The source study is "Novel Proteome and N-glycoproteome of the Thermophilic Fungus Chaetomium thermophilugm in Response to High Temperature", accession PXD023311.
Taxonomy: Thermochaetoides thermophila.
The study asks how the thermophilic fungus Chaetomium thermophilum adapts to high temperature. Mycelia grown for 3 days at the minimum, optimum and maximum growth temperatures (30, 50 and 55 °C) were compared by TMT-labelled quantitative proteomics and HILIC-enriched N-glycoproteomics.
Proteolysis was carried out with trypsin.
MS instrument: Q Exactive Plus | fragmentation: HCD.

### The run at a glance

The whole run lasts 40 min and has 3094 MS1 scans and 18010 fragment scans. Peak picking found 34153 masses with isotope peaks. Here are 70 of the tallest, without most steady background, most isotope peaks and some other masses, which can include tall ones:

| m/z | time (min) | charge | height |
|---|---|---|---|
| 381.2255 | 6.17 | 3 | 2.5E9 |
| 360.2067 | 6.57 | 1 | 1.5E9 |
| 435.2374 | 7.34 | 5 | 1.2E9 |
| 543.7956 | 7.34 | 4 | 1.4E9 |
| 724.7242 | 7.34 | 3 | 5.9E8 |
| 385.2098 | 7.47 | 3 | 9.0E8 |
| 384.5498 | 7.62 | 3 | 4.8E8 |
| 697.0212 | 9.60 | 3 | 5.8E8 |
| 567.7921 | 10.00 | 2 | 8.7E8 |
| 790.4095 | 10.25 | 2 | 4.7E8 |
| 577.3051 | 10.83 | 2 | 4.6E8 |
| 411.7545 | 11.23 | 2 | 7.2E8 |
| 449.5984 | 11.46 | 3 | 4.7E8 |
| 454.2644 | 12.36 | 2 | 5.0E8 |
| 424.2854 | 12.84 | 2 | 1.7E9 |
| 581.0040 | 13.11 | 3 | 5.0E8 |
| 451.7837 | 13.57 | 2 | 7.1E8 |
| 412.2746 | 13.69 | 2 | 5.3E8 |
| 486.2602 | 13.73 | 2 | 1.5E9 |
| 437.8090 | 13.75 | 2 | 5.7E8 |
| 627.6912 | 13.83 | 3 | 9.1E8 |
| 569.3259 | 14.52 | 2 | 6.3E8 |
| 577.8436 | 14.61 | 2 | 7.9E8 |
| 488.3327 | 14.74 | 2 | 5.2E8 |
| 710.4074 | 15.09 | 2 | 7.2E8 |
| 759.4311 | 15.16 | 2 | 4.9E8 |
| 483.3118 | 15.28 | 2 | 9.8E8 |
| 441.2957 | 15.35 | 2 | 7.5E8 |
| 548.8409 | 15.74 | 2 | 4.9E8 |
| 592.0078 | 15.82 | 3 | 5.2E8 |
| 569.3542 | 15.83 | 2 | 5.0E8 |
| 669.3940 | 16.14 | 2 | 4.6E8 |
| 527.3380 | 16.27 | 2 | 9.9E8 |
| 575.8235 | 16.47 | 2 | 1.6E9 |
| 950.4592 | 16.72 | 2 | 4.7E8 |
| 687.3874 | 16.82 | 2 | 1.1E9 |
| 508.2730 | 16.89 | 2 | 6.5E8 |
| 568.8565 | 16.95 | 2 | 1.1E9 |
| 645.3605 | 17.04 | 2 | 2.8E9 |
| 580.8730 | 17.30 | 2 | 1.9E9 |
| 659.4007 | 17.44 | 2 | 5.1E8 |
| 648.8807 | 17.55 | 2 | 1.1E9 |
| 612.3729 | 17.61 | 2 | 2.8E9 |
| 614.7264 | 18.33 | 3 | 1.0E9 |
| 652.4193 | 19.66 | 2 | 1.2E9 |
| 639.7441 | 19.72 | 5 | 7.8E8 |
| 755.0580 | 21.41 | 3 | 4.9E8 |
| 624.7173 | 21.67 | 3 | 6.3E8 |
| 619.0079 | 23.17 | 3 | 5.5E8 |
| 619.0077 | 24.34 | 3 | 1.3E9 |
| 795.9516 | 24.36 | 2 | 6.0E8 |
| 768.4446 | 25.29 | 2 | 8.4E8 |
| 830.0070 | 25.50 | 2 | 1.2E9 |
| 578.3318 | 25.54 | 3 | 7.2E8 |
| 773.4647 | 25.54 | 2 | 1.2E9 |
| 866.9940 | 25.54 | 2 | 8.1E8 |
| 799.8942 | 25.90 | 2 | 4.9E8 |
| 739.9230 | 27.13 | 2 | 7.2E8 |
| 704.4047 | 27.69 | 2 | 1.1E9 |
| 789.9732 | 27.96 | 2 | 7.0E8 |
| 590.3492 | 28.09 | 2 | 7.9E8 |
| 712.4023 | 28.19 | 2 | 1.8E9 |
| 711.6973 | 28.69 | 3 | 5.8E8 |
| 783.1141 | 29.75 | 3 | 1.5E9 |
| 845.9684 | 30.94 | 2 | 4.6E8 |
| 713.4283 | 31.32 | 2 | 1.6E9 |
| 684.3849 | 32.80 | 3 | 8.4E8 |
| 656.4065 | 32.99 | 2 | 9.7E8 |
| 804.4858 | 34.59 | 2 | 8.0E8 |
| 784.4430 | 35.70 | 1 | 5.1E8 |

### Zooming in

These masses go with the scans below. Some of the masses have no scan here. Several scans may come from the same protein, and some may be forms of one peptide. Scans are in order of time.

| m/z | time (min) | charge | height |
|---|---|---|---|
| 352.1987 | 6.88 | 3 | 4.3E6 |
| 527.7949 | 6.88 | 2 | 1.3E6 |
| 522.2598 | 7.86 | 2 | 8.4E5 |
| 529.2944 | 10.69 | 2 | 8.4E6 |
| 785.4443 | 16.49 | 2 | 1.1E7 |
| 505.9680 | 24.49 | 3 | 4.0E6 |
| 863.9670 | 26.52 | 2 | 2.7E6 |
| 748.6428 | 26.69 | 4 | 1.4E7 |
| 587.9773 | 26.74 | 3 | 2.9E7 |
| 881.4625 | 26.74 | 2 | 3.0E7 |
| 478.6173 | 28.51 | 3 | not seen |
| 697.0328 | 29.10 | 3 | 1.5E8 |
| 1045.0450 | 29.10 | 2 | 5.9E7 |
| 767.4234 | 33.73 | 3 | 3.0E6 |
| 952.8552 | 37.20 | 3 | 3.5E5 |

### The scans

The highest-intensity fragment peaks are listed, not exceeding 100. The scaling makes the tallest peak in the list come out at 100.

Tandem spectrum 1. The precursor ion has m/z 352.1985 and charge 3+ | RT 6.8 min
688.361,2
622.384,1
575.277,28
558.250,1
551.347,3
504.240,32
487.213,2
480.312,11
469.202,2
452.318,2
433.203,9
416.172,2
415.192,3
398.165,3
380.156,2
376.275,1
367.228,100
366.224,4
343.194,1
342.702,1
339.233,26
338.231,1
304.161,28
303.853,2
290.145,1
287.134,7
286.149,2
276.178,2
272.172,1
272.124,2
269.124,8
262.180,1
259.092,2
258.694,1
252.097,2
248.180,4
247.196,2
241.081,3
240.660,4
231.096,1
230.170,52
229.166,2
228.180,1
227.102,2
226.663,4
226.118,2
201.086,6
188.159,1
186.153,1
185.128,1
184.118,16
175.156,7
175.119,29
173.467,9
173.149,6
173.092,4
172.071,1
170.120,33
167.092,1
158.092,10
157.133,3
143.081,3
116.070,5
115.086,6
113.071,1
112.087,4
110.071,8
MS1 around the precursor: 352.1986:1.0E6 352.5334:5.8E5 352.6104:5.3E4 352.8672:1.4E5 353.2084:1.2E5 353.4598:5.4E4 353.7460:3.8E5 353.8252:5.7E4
Peak assignments: {"y1": 175.119, "y2": 304.161, "y3": 433.203, "y4": 504.240, "y5": 575.277, "y6": 688.361, "b1": 367.228, "b1(2+)": 184.118, "b2": 480.312, "b2(2+)": 240.660, "b3": 551.347, "b3(2+)": 276.178, "b4": 622.384, "y1-NH3": 158.092, "y2-H2O": 286.149, "y2-NH3": 287.134, "y3-H2O": 415.192, "y3-NH3": 416.172, "y4-NH3": 487.213, "y5-NH3": 558.250, "a1": 339.233, "a2": 452.318, "internal AA-CO": 115.086, "internal AA": 143.081, "internal LA-CO": 157.133, "internal AE-CO": 173.092, "internal LA": 185.128, "internal AE": 201.086, "internal EE-CO": 231.096, "internal EE-H2O": 241.081, "internal EE": 259.092, "internal AAE": 272.124, "H immonium": 110.071, "R-NH3 immonium": 112.087, "whole tag": 230.170}
Potential peptides: {"[TMT6plex]-HLAAEER": "99%"}
From: Nucleoporin NUP188 (NUP188, G0SFH5, Chaetomium thermophilum)

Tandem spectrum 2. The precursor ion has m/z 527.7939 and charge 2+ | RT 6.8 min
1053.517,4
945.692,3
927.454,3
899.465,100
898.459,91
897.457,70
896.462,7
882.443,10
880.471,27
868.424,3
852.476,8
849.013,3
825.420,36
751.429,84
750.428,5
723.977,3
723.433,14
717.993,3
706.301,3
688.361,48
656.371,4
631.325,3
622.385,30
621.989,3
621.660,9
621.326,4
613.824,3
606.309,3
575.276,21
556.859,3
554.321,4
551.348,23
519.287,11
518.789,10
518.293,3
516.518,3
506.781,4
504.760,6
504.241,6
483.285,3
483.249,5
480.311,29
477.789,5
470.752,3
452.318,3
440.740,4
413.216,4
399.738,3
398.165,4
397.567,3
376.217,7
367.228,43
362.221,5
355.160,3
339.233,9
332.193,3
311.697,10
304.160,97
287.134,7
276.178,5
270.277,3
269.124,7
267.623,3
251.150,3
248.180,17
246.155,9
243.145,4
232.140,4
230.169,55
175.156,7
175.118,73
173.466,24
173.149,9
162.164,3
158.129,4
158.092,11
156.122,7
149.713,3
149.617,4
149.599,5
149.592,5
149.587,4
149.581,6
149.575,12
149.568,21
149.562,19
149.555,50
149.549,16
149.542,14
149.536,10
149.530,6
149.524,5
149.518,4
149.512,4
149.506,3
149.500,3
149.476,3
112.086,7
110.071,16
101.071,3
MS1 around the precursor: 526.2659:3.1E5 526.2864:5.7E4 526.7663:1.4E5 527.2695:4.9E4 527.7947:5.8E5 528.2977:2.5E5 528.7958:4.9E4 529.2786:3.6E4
Same neutral mass as scan 1, at another charge and at about the same time. The peaks in common include scan 1's b2, b3, b4, y1, y2, y4, y5 and y6.
Peak assignments: {"y1": 175.118, "y2": 304.160, "y4": 504.241, "y5": 575.276, "y6": 688.361, "b1": 367.228, "b2": 480.311, "b3": 551.348, "b4": 622.385, "b4(2+)": 311.697, "b5": 751.429, "b5(2+)": 376.217, "b6": 880.471, "b6(2+)": 440.740, "y1-NH3": 158.092, "y2-NH3": 287.134, "a1": 339.233, "a2": 452.318, "a5": 723.433, "a6": 852.476, "precursor-H2O(2+)": 518.789, "H immonium": 110.071, "R-NH3 immonium": 112.086, "whole tag": 230.169, "precursor-H2O(2+) 13C": 519.287}
Potential peptides: {"[TMT6plex]-HLAAEER": "99%"}
From: Nucleoporin NUP188 (NUP188, G0SFH5, Chaetomium thermophilum)

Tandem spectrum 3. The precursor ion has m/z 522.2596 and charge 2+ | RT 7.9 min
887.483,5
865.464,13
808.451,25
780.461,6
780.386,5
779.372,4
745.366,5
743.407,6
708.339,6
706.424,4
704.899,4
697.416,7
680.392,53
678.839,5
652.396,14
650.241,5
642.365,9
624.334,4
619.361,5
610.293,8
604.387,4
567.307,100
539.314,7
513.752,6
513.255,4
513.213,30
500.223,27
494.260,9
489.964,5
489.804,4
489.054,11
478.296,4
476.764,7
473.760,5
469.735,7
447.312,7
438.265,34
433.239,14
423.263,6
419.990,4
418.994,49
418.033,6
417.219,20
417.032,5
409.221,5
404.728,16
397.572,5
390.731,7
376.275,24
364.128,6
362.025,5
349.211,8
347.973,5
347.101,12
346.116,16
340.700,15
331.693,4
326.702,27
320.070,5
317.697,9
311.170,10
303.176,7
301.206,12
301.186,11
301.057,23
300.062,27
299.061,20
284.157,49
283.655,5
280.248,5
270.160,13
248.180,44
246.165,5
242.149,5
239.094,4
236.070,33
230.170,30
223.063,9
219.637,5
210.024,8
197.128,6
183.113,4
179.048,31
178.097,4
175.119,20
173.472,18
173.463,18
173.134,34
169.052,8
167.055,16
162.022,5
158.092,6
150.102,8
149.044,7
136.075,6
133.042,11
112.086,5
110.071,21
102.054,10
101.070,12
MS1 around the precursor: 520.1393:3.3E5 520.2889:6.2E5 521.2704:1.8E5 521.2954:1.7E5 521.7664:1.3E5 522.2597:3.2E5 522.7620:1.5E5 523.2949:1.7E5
Peak assignments: {"y1": 179.048, "y2": 236.070, "y3": 364.128, "b1": 301.206, "b2": 438.265, "b3": 567.307, "b4": 680.392, "b4(2+)": 340.700, "b5": 808.451, "b5(2+)": 404.728, "b6": 865.464, "b6(2+)": 433.239, "y3-H2O": 346.116, "y3-NH3": 347.101, "b4-H2O(2+)": 331.693, "a3": 539.314, "a4": 652.396, "precursor-H2O(2+)": 513.255, "precursor-NH3(2+)": 513.752, "Q immonium": 101.070, "E immonium": 102.054, "H immonium": 110.071, "C(cam) immonium": 133.042, "whole tag": 230.170}
Potential peptides: {"[TMT6plex]-AHEIQGC[Carbamidomethyl]": "98%"}
From: 2-methylcitrate dehydratase-like protein (CTHT_0013170, G0S1D1, Chaetomium thermophilum)

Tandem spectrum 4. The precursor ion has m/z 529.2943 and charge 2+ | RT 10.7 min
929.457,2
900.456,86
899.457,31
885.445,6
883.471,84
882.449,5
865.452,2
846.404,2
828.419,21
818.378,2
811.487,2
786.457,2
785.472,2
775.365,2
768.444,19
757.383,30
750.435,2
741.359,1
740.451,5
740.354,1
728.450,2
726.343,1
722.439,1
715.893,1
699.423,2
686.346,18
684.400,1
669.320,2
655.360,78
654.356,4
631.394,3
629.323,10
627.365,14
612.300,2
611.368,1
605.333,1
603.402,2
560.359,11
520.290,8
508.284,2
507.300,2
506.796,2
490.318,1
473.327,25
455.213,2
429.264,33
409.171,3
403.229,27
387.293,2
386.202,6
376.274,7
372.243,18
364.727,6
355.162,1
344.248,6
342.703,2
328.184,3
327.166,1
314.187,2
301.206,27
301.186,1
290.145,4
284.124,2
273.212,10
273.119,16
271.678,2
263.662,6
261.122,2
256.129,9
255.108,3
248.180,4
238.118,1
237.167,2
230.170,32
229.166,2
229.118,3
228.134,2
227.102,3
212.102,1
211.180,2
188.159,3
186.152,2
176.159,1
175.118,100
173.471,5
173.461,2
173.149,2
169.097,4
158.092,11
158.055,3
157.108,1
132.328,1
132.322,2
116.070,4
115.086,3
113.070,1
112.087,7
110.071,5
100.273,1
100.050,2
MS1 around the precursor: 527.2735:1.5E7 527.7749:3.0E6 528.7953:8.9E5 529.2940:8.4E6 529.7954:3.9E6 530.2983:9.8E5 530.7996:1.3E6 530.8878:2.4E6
Peak assignments: {"y1": 175.118, "y2": 290.145, "y3": 403.229, "y5": 629.323, "y6": 686.346, "y7": 757.383, "b1": 301.206, "b2": 372.243, "b3": 429.264, "b5": 655.360, "b6": 768.444, "b7": 883.471, "y1-H2O": 157.108, "y1-NH3": 158.092, "y2-NH3": 273.119, "y3-NH3": 386.202, "y5-NH3": 612.300, "y6-NH3": 669.320, "y7-NH3": 740.354, "b6-H2O": 750.435, "b7-H2O": 865.452, "a1": 273.212, "a2": 344.248, "a5": 627.365, "a6": 740.451, "precursor-H2O(2+)": 520.290, "internal PE": 227.102, "internal LD": 229.118, "internal GPE": 284.124, "internal AGPE": 355.162, "internal PELD": 455.213, "R-NH3 immonium": 112.087, "whole tag": 230.170}
Potential peptides: {"[TMT6plex]-AAGPELDR": "99%"}
From: Macro domain-containing protein (CTHT_0030920, G0S469, Chaetomium thermophilum)

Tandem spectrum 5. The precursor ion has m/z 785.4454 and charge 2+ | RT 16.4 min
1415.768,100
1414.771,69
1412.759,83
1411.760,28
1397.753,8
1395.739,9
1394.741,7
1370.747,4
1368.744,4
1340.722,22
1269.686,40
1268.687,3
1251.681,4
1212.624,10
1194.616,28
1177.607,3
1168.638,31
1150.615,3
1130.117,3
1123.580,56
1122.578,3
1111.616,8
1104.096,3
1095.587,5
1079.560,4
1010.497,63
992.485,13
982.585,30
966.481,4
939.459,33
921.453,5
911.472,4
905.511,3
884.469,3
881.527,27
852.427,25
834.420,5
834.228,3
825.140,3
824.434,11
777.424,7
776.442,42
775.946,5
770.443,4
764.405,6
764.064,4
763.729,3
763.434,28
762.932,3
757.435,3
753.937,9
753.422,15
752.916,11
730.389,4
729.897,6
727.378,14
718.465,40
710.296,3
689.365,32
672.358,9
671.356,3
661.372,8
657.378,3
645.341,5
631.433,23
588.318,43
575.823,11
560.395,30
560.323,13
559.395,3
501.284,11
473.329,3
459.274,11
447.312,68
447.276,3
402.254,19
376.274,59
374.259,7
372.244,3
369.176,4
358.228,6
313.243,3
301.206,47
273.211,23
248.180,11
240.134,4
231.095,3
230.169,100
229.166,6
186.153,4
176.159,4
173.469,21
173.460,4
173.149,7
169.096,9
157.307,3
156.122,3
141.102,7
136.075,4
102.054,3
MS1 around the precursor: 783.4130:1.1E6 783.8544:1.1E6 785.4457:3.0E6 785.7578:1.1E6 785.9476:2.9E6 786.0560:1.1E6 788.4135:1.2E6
Peak assignments: {"y1": 376.274, "y2": 447.312, "y3": 560.395, "y4": 631.433, "y5": 718.465, "y6": 881.527, "y8": 1111.616, "y9": 1168.638, "y10": 1269.686, "b1": 301.206, "b2": 402.254, "b3": 459.274, "b4": 588.318, "b5": 689.365, "b6": 852.427, "b7": 939.459, "b8": 1010.497, "b9": 1123.580, "b10": 1194.616, "y9-H2O(2+)": 575.823, "y10-H2O": 1251.681, "b5-H2O": 671.356, "b6-H2O": 834.420, "b7-H2O": 921.453, "b8-H2O": 992.485, "a1": 273.211, "a2": 374.259, "a4": 560.323, "a5": 661.372, "a6": 824.434, "a9": 1095.587, "precursor-H2O(2+)": 776.442, "internal ET": 231.095, "E immonium": 102.054, "Y immonium": 136.075, "whole tag": 230.169}
Potential peptides: {"[TMT6plex]-ATGETYSAIAK[TMT6plex]": "99%"}
From: Replication factor C subunit 2 (CTHT_0009490, G0S0C1, Chaetomium thermophilum)

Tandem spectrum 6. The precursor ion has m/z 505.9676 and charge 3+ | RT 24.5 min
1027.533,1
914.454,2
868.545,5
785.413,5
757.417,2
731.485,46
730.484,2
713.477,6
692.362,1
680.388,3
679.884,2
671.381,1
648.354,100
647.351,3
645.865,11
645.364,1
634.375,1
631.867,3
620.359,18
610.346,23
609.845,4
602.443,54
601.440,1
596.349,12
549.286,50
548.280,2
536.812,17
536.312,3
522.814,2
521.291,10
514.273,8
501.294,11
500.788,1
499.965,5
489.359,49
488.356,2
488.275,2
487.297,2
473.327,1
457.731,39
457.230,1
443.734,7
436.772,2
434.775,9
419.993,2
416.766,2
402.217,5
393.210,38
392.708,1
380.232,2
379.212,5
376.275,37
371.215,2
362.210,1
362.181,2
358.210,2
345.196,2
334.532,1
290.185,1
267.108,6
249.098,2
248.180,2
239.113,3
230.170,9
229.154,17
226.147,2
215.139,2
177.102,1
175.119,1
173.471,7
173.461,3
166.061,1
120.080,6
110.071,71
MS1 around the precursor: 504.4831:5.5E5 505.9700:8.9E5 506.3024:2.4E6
Peak assignments: {"y1": 376.275, "y2": 489.359, "y3": 602.443, "y4": 731.485, "y5": 868.545, "y5(2+)": 434.775, "b1": 345.196, "b2": 402.217, "b3": 549.286, "b4": 648.354, "b5": 785.413, "b5(2+)": 393.210, "b6": 914.454, "b6(2+)": 457.731, "b7": 1027.533, "b7(2+)": 514.273, "y4-H2O": 713.477, "a3": 521.291, "a4": 620.359, "a5": 757.417, "precursor-H2O(3+)": 499.965, "internal HE-CO": 239.113, "internal HE-H2O": 249.098, "internal HE": 267.108, "H immonium": 110.071, "F immonium": 120.080, "whole tag": 230.170}
Potential peptides: {"[TMT6plex]-DGFVHELLK[TMT6plex]": "99%"}
From: Nucleoporin NUP188 (NUP188, G0SFH5, Chaetomium thermophilum)

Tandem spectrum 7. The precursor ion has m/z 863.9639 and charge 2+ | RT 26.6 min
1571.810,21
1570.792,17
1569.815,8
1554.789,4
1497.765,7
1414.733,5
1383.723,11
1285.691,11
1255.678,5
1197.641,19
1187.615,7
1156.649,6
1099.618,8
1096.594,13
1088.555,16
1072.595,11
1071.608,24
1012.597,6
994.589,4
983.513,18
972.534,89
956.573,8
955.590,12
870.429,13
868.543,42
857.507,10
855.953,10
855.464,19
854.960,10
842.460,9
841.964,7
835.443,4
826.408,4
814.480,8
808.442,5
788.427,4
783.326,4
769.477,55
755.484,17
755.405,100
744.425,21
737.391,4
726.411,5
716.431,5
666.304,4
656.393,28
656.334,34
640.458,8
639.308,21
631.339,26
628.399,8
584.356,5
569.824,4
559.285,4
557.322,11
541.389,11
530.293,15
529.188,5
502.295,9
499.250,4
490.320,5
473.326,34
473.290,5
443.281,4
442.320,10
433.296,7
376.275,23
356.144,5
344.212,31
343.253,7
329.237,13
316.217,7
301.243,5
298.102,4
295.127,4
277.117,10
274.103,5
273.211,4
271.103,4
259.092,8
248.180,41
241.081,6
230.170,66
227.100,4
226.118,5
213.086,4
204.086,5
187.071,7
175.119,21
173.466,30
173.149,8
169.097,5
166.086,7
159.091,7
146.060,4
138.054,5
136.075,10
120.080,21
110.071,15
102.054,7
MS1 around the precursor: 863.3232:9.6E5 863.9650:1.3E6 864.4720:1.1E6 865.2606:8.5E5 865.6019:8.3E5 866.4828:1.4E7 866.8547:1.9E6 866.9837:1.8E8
Peak assignments: {"y1": 175.119, "y5": 559.285, "y6": 656.334, "y7": 755.405, "y8": 870.429, "y9": 983.513, "y10": 1096.594, "y11": 1197.641, "y12": 1383.723, "b1": 344.212, "b2": 530.293, "b3": 631.339, "b4": 744.425, "b5": 857.507, "b6": 972.534, "b7": 1071.608, "y6-NH3": 639.308, "y7-H2O": 737.391, "b4-H2O": 726.411, "a1": 316.217, "a2": 502.295, "a4": 716.431, "precursor-H2O(2+)": 854.960, "E immonium": 102.054, "W immonium": 159.091, "whole tag": 230.170, "precursor-H2O(2+) 13C": 855.464}
Potential peptides: {"[TMT6plex]-NWTIIDVPPGTER": "90%"}
From: DUF8035 domain-containing protein (CTHT_0014550, G0S1R6, Chaetomium thermophilum)

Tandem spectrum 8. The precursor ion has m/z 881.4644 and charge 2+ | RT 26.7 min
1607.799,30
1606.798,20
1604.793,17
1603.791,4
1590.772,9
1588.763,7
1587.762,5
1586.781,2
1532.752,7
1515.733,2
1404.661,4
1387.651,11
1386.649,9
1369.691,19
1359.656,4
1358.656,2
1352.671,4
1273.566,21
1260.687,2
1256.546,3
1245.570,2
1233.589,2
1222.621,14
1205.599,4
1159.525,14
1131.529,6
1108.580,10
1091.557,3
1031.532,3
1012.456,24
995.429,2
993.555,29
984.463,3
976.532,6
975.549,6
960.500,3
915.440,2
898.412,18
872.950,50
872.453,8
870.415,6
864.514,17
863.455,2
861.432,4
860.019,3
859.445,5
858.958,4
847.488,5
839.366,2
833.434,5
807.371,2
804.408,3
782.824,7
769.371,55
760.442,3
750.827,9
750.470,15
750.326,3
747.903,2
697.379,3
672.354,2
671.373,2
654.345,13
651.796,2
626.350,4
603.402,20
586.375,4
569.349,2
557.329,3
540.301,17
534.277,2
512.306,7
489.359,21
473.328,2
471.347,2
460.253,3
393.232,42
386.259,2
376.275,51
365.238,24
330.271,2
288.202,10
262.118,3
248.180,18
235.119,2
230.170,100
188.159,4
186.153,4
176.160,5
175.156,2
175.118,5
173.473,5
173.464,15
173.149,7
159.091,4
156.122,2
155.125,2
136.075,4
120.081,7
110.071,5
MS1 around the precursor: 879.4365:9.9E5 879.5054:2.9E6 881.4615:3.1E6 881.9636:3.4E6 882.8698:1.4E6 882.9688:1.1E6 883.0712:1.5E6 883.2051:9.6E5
Peak assignments: {"y1": 376.275, "y2": 489.359, "y3": 603.402, "y4": 750.470, "y5": 864.514, "y6": 993.555, "y7": 1108.580, "y8": 1222.621, "y9": 1369.691, "b1": 393.232, "b2": 540.301, "b3": 654.345, "b4": 769.371, "b5": 898.412, "b6": 1012.456, "b7": 1159.525, "b8": 1273.566, "b9": 1386.649, "y2-H2O": 471.347, "y3-NH3": 586.375, "y5-NH3": 847.488, "y6-H2O": 975.549, "y6-NH3": 976.532, "y7-NH3": 1091.557, "y8-NH3": 1205.599, "y9-NH3": 1352.671, "b6-NH3": 995.429, "b8-NH3": 1256.546, "a1": 365.238, "a2": 512.306, "a3": 626.350, "a5": 870.415, "a6": 984.463, "a7": 1131.529, "a8": 1245.570, "a9": 1358.656, "precursor-H2O(2+)": 872.453, "precursor-NH3(2+)": 872.950, "internal FN": 262.118, "F immonium": 120.081, "Y immonium": 136.075, "whole tag": 230.170, "a9 13C": 1359.656, "b9 13C": 1387.651}
Potential peptides: {"[TMT6plex]-YFNDENFNLK[TMT6plex]": "99%"}
From: Peptidyl-prolyl cis-trans isomerase (CTHT_0058210, G0SCS0, Chaetomium thermophilum)

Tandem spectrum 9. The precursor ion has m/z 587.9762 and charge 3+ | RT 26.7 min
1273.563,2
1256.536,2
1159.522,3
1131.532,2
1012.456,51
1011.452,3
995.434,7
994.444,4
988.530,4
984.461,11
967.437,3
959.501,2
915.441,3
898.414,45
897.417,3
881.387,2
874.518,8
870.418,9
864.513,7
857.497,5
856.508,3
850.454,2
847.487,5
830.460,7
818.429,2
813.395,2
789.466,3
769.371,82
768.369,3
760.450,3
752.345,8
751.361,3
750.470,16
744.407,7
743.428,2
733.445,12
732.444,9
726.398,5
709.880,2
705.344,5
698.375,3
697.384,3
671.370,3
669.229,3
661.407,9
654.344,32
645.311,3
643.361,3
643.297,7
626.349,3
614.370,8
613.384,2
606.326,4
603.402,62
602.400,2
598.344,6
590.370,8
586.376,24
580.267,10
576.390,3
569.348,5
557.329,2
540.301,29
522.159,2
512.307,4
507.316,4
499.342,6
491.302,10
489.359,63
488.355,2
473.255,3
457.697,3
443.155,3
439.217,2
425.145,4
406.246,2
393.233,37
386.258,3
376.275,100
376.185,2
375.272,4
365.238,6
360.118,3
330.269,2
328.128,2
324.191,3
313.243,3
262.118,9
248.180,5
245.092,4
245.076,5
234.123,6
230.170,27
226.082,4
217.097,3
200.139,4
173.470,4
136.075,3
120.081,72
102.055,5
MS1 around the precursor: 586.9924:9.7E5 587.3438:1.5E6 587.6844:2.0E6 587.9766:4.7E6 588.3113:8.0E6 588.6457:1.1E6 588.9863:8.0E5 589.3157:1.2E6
The same neutral mass as scan 8, in a different charge state and at about the same time. Shared peaks include that scan's b6, b7, b8, y1, y2, y3, y4 and y5.
Peak assignments: {"y1": 376.275, "y2": 489.359, "y3": 603.402, "y4": 750.470, "y5": 864.513, "b1": 393.233, "b2": 540.301, "b3": 654.344, "b4": 769.371, "b5": 898.414, "b6": 1012.456, "b7": 1159.522, "b8": 1273.563, "y3-NH3": 586.376, "y4-NH3": 733.445, "y5-NH3": 847.487, "b4-H2O": 751.361, "b4-NH3": 752.345, "b5-NH3": 881.387, "b6-H2O": 994.444, "b6-NH3": 995.434, "b8-NH3": 1256.536, "a1": 365.238, "a2": 512.307, "a3": 626.349, "a5": 870.418, "a6": 984.461, "a7": 1131.532, "internal FN-CO": 234.123, "internal DE": 245.076, "internal FN": 262.118, "E immonium": 102.055, "F immonium": 120.081, "Y immonium": 136.075, "whole tag": 230.170}
Potential peptides: {"[TMT6plex]-YFNDENFNLK[TMT6plex]": "99%"}
From: Peptidyl-prolyl cis-trans isomerase (CTHT_0058210, G0SCS0, Chaetomium thermophilum)

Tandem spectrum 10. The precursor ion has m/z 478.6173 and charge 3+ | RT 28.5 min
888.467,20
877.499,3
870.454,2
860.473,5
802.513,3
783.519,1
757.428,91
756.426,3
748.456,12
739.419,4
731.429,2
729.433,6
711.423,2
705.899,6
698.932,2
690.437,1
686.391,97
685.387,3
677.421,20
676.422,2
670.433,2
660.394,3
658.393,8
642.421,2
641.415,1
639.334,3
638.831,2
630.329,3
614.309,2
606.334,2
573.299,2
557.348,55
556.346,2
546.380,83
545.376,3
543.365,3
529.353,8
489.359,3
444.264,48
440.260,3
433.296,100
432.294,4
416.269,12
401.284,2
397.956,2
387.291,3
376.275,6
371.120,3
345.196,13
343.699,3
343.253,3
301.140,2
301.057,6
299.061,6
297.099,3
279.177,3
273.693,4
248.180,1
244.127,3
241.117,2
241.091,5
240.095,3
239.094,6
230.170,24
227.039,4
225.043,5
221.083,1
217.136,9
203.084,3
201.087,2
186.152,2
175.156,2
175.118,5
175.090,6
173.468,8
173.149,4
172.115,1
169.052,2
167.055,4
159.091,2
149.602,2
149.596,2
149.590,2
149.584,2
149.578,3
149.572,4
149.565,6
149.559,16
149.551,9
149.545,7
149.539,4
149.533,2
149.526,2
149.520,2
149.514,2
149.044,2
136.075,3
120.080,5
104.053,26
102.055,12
Peak assignments: none
Potential peptides: no confident match

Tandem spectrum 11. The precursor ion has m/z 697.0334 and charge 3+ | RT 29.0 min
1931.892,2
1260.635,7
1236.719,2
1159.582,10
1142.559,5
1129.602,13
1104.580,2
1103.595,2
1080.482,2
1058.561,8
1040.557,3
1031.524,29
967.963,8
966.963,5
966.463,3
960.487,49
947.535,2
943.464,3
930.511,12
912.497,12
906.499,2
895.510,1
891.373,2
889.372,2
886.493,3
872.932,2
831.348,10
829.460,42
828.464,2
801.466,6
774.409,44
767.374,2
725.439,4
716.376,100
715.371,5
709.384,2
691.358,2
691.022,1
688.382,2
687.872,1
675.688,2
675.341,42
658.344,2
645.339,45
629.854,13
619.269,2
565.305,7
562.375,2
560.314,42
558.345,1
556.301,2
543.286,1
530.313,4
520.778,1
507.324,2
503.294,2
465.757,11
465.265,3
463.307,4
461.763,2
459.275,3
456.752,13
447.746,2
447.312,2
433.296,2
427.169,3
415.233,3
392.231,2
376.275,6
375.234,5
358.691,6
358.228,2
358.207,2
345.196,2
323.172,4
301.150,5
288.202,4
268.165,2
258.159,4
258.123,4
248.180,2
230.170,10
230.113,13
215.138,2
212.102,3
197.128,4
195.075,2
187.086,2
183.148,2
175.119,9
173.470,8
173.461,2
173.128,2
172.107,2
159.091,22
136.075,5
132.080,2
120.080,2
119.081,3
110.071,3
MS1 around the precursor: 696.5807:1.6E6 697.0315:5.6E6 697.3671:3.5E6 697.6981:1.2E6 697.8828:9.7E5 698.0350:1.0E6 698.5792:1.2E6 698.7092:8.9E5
Peak assignments: {"y1": 175.119, "y2": 288.202, "y3": 375.234, "y4": 503.294, "y5": 560.314, "y6": 675.341, "y7": 774.409, "y8": 960.487, "y9": 1031.524, "y10": 1159.582, "y11": 1260.635, "b1": 358.228, "b2": 459.275, "b3": 530.313, "b4": 645.339, "b5": 716.376, "b6": 829.460, "b7": 930.511, "b8": 1058.561, "b9": 1129.602, "y3-NH3": 358.207, "y5-NH3": 543.286, "y8-NH3": 943.464, "y10-NH3": 1142.559, "b7-H2O": 912.497, "b8-H2O": 1040.557, "a5": 688.382, "a6": 801.466, "precursor-H2O(3+)": 691.022, "precursor-NH3(3+)": 691.358, "internal IT-H2O": 197.128, "internal TQ-H2O": 212.102, "internal IT": 215.138, "internal TQ": 230.113, "internal AW": 258.123, "internal TQA": 301.150, "W immonium": 159.091, "whole tag": 230.170}
Potential peptides: {"[TMT6plex]-QTADAITQAWVDGQSLR": "99%"}
From: 2-methylcitrate dehydratase-like protein (CTHT_0013170, G0S1D1, Chaetomium thermophilum)

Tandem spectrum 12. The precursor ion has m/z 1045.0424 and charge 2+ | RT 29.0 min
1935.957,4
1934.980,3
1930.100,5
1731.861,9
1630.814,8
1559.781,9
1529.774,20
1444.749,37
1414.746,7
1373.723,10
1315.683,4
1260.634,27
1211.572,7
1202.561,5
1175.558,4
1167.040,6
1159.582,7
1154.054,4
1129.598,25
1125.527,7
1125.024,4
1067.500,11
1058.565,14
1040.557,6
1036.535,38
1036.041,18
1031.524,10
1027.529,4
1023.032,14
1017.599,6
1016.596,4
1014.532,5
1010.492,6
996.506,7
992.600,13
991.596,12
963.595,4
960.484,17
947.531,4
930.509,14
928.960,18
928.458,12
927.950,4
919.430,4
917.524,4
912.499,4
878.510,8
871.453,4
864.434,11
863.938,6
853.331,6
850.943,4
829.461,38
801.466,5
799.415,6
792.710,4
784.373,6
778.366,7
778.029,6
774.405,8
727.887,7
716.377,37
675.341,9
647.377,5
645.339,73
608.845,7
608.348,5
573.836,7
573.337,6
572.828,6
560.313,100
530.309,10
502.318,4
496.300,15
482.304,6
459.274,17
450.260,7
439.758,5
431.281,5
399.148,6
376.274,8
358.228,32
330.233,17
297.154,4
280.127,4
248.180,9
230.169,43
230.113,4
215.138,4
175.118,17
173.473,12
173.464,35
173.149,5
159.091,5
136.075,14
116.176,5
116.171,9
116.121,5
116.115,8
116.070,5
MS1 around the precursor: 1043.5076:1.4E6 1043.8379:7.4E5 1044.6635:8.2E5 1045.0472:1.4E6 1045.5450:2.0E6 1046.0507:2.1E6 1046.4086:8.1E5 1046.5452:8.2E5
Same neutral mass as scan 11, at another charge and at about the same time. The peaks in common include that scan's y1, y5, y6, y7, y8, y9, y10 and y11.
Peak assignments: {"y1": 175.118, "y5": 560.313, "y6": 675.341, "y7": 774.405, "y8": 960.484, "y9": 1031.524, "y10": 1159.582, "y11": 1260.634, "y12": 1373.723, "y13": 1444.749, "y14": 1559.781, "y15": 1630.814, "y16": 1731.861, "b1": 358.228, "b2": 459.274, "b3": 530.309, "b4": 645.339, "b5": 716.377, "b6": 829.461, "b7": 930.509, "b8": 1058.565, "b9": 1129.598, "b10": 1315.683, "b11": 1414.746, "b12": 1529.774, "b7-H2O": 912.499, "b8-H2O": 1040.557, "a1": 330.233, "a2": 431.281, "a3": 502.318, "a6": 801.466, "precursor-H2O(2+)": 1036.041, "precursor-NH3(2+)": 1036.535, "internal IT": 215.138, "internal TQ": 230.113, "W immonium": 159.091, "whole tag": 230.169}
Potential peptides: {"[TMT6plex]-QTADAITQAWVDGQSLR": "99%"}
From: 2-methylcitrate dehydratase-like protein (CTHT_0013170, G0S1D1, Chaetomium thermophilum)

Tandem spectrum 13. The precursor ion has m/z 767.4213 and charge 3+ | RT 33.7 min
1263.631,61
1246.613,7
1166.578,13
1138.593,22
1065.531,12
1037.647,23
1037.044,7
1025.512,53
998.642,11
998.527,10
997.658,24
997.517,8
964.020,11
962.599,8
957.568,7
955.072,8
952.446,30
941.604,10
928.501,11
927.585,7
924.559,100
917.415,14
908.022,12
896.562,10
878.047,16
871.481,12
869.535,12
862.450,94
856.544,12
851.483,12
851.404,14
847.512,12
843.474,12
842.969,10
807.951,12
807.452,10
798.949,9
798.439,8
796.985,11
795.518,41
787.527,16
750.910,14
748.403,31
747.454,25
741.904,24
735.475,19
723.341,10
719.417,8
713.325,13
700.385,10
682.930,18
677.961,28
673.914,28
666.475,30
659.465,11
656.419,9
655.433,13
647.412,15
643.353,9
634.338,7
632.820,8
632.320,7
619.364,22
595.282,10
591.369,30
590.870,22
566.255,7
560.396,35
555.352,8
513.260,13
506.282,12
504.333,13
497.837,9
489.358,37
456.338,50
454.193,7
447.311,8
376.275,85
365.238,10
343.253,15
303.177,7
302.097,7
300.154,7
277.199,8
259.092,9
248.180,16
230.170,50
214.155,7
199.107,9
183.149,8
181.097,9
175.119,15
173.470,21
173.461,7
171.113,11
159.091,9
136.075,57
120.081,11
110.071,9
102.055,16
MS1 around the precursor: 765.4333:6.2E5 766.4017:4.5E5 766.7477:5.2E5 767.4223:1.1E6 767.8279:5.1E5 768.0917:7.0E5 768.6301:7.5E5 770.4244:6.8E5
Peak assignments: {"y1": 175.119, "y2": 303.177, "y4": 595.282, "y5": 723.341, "y6": 851.404, "y7": 952.446, "y8": 1065.531, "y9": 1166.578, "y10": 1263.631, "y10(2+)": 632.320, "b1": 343.253, "b2": 456.338, "b4": 666.475, "b5": 795.518, "b6": 924.559, "b7": 1037.647, "y10-NH3": 1246.613, "a6": 896.562, "E immonium": 102.055, "Y immonium": 136.075, "whole tag": 230.170, "y10(2+) 13C": 632.820}
Potential peptides: {"[TMT6plex]-ILPLEEIPTLTQQYEQR": "90%"}
From: Macro domain-containing protein (CTHT_0030920, G0S469, Chaetomium thermophilum)

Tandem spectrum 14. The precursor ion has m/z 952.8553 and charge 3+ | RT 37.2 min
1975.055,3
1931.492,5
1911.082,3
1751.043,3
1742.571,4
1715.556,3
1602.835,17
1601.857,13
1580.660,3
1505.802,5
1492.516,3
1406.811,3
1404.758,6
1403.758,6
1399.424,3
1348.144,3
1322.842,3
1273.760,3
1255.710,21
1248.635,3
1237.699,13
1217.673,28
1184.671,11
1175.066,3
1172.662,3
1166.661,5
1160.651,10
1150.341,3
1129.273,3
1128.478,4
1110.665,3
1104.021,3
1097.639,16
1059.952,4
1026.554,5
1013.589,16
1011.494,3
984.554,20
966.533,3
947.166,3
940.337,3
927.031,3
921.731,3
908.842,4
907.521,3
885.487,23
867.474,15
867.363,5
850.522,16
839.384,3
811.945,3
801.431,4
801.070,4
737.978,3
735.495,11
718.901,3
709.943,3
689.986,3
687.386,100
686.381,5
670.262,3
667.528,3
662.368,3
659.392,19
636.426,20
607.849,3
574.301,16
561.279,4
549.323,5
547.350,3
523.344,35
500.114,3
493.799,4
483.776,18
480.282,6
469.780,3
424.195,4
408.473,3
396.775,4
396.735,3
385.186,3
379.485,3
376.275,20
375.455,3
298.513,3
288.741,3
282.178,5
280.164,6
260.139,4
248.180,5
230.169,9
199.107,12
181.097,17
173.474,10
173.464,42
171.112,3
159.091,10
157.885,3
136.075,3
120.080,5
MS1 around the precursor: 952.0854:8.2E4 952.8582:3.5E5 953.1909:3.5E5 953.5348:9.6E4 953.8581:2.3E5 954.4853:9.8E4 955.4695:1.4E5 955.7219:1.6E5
Peak assignments: {"y1": 376.275, "y2": 523.344, "y3": 636.426, "y4": 735.495, "y5": 850.522, "y6": 1013.589, "y7": 1160.651, "y8": 1217.673, "y9": 1403.758, "y11": 1601.857, "y11(2+)": 801.431, "b4": 574.301, "b5": 687.386, "b7": 885.487, "b8": 984.554, "b9": 1097.639, "b10": 1184.671, "b11": 1255.710, "b7-H2O": 867.474, "b10-H2O": 1166.661, "b11-H2O": 1237.699, "a5": 659.392, "internal GI": 171.112, "internal PT-H2O": 181.097, "internal PT": 199.107, "internal PTW": 385.186, "F immonium": 120.080, "Y immonium": 136.075, "W immonium": 159.091, "whole tag": 230.169, "y9 13C": 1404.758}
Potential peptides: {"[TMT6plex]-GETGIPTVLSAPTWGFYDVLFK[TMT6plex]": "99%"}
From: 2-methylcitrate dehydratase-like protein (CTHT_0013170, G0S1D1, Chaetomium thermophilum)

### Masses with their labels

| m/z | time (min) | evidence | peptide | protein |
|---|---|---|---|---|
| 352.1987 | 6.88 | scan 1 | [TMT6plex]-HLAAEER | NUP188 |
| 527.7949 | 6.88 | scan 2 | [TMT6plex]-HLAAEER | NUP188 |
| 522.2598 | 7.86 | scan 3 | [TMT6plex]-AHEIQGC[Carbamidomethyl] | 2-methylcitrate dehydratase-like protein (G0S1D1) |
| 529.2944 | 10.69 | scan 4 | [TMT6plex]-AAGPELDR | Macro domain-containing protein (G0S469) |
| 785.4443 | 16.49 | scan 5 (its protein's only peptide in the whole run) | [TMT6plex]-ATGETYSAIAK[TMT6plex] | Replication factor C subunit 2 (G0S0C1) (rests on one peptide) |
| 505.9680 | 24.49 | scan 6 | [TMT6plex]-DGFVHELLK[TMT6plex] | NUP188 |
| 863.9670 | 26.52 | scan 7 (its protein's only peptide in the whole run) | [TMT6plex]-NWTIIDVPPGTER | DUF8035 domain-containing protein (G0S1R6) (rests on one peptide) |
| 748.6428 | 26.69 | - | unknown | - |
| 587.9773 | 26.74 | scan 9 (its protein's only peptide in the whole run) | [TMT6plex]-YFNDENFNLK[TMT6plex] | Peptidyl-prolyl cis-trans isomerase (G0SCS0) (rests on one peptide) |
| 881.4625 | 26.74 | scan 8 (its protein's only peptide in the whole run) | [TMT6plex]-YFNDENFNLK[TMT6plex] | Peptidyl-prolyl cis-trans isomerase (G0SCS0) (rests on one peptide) |
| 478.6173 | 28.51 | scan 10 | unknown | - |
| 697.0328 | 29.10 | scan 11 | [TMT6plex]-QTADAITQAWVDGQSLR | 2-methylcitrate dehydratase-like protein (G0S1D1) |
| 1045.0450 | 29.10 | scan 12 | [TMT6plex]-QTADAITQAWVDGQSLR | 2-methylcitrate dehydratase-like protein (G0S1D1) |
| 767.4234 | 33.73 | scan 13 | [TMT6plex]-ILPLEEIPTLTQQYEQR | Macro domain-containing protein (G0S469) |
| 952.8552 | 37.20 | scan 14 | [TMT6plex]-GETGIPTVLSAPTWGFYDVLFK[TMT6plex] | 2-methylcitrate dehydratase-like protein (G0S1D1) |

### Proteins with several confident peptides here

- Scans 1, 2 and 6: 2 peptides of Nucleoporin NUP188 (NUP188, G0SFH5, Chaetomium thermophilum). These scans cover residues 52-60 and 673-679 of its 1858 residues.
- Scans 3, 11, 12 and 14: 3 peptides of 2-methylcitrate dehydratase-like protein (CTHT_0013170, G0S1D1, Chaetomium thermophilum). These scans cover residues 224-230, 266-282 and 315-336 of its 566 residues.
- Scans 4 and 13: 2 peptides of Macro domain-containing protein (CTHT_0030920, G0S469, Chaetomium thermophilum). These scans cover residues 7-23 and 96-103 of its 235 residues.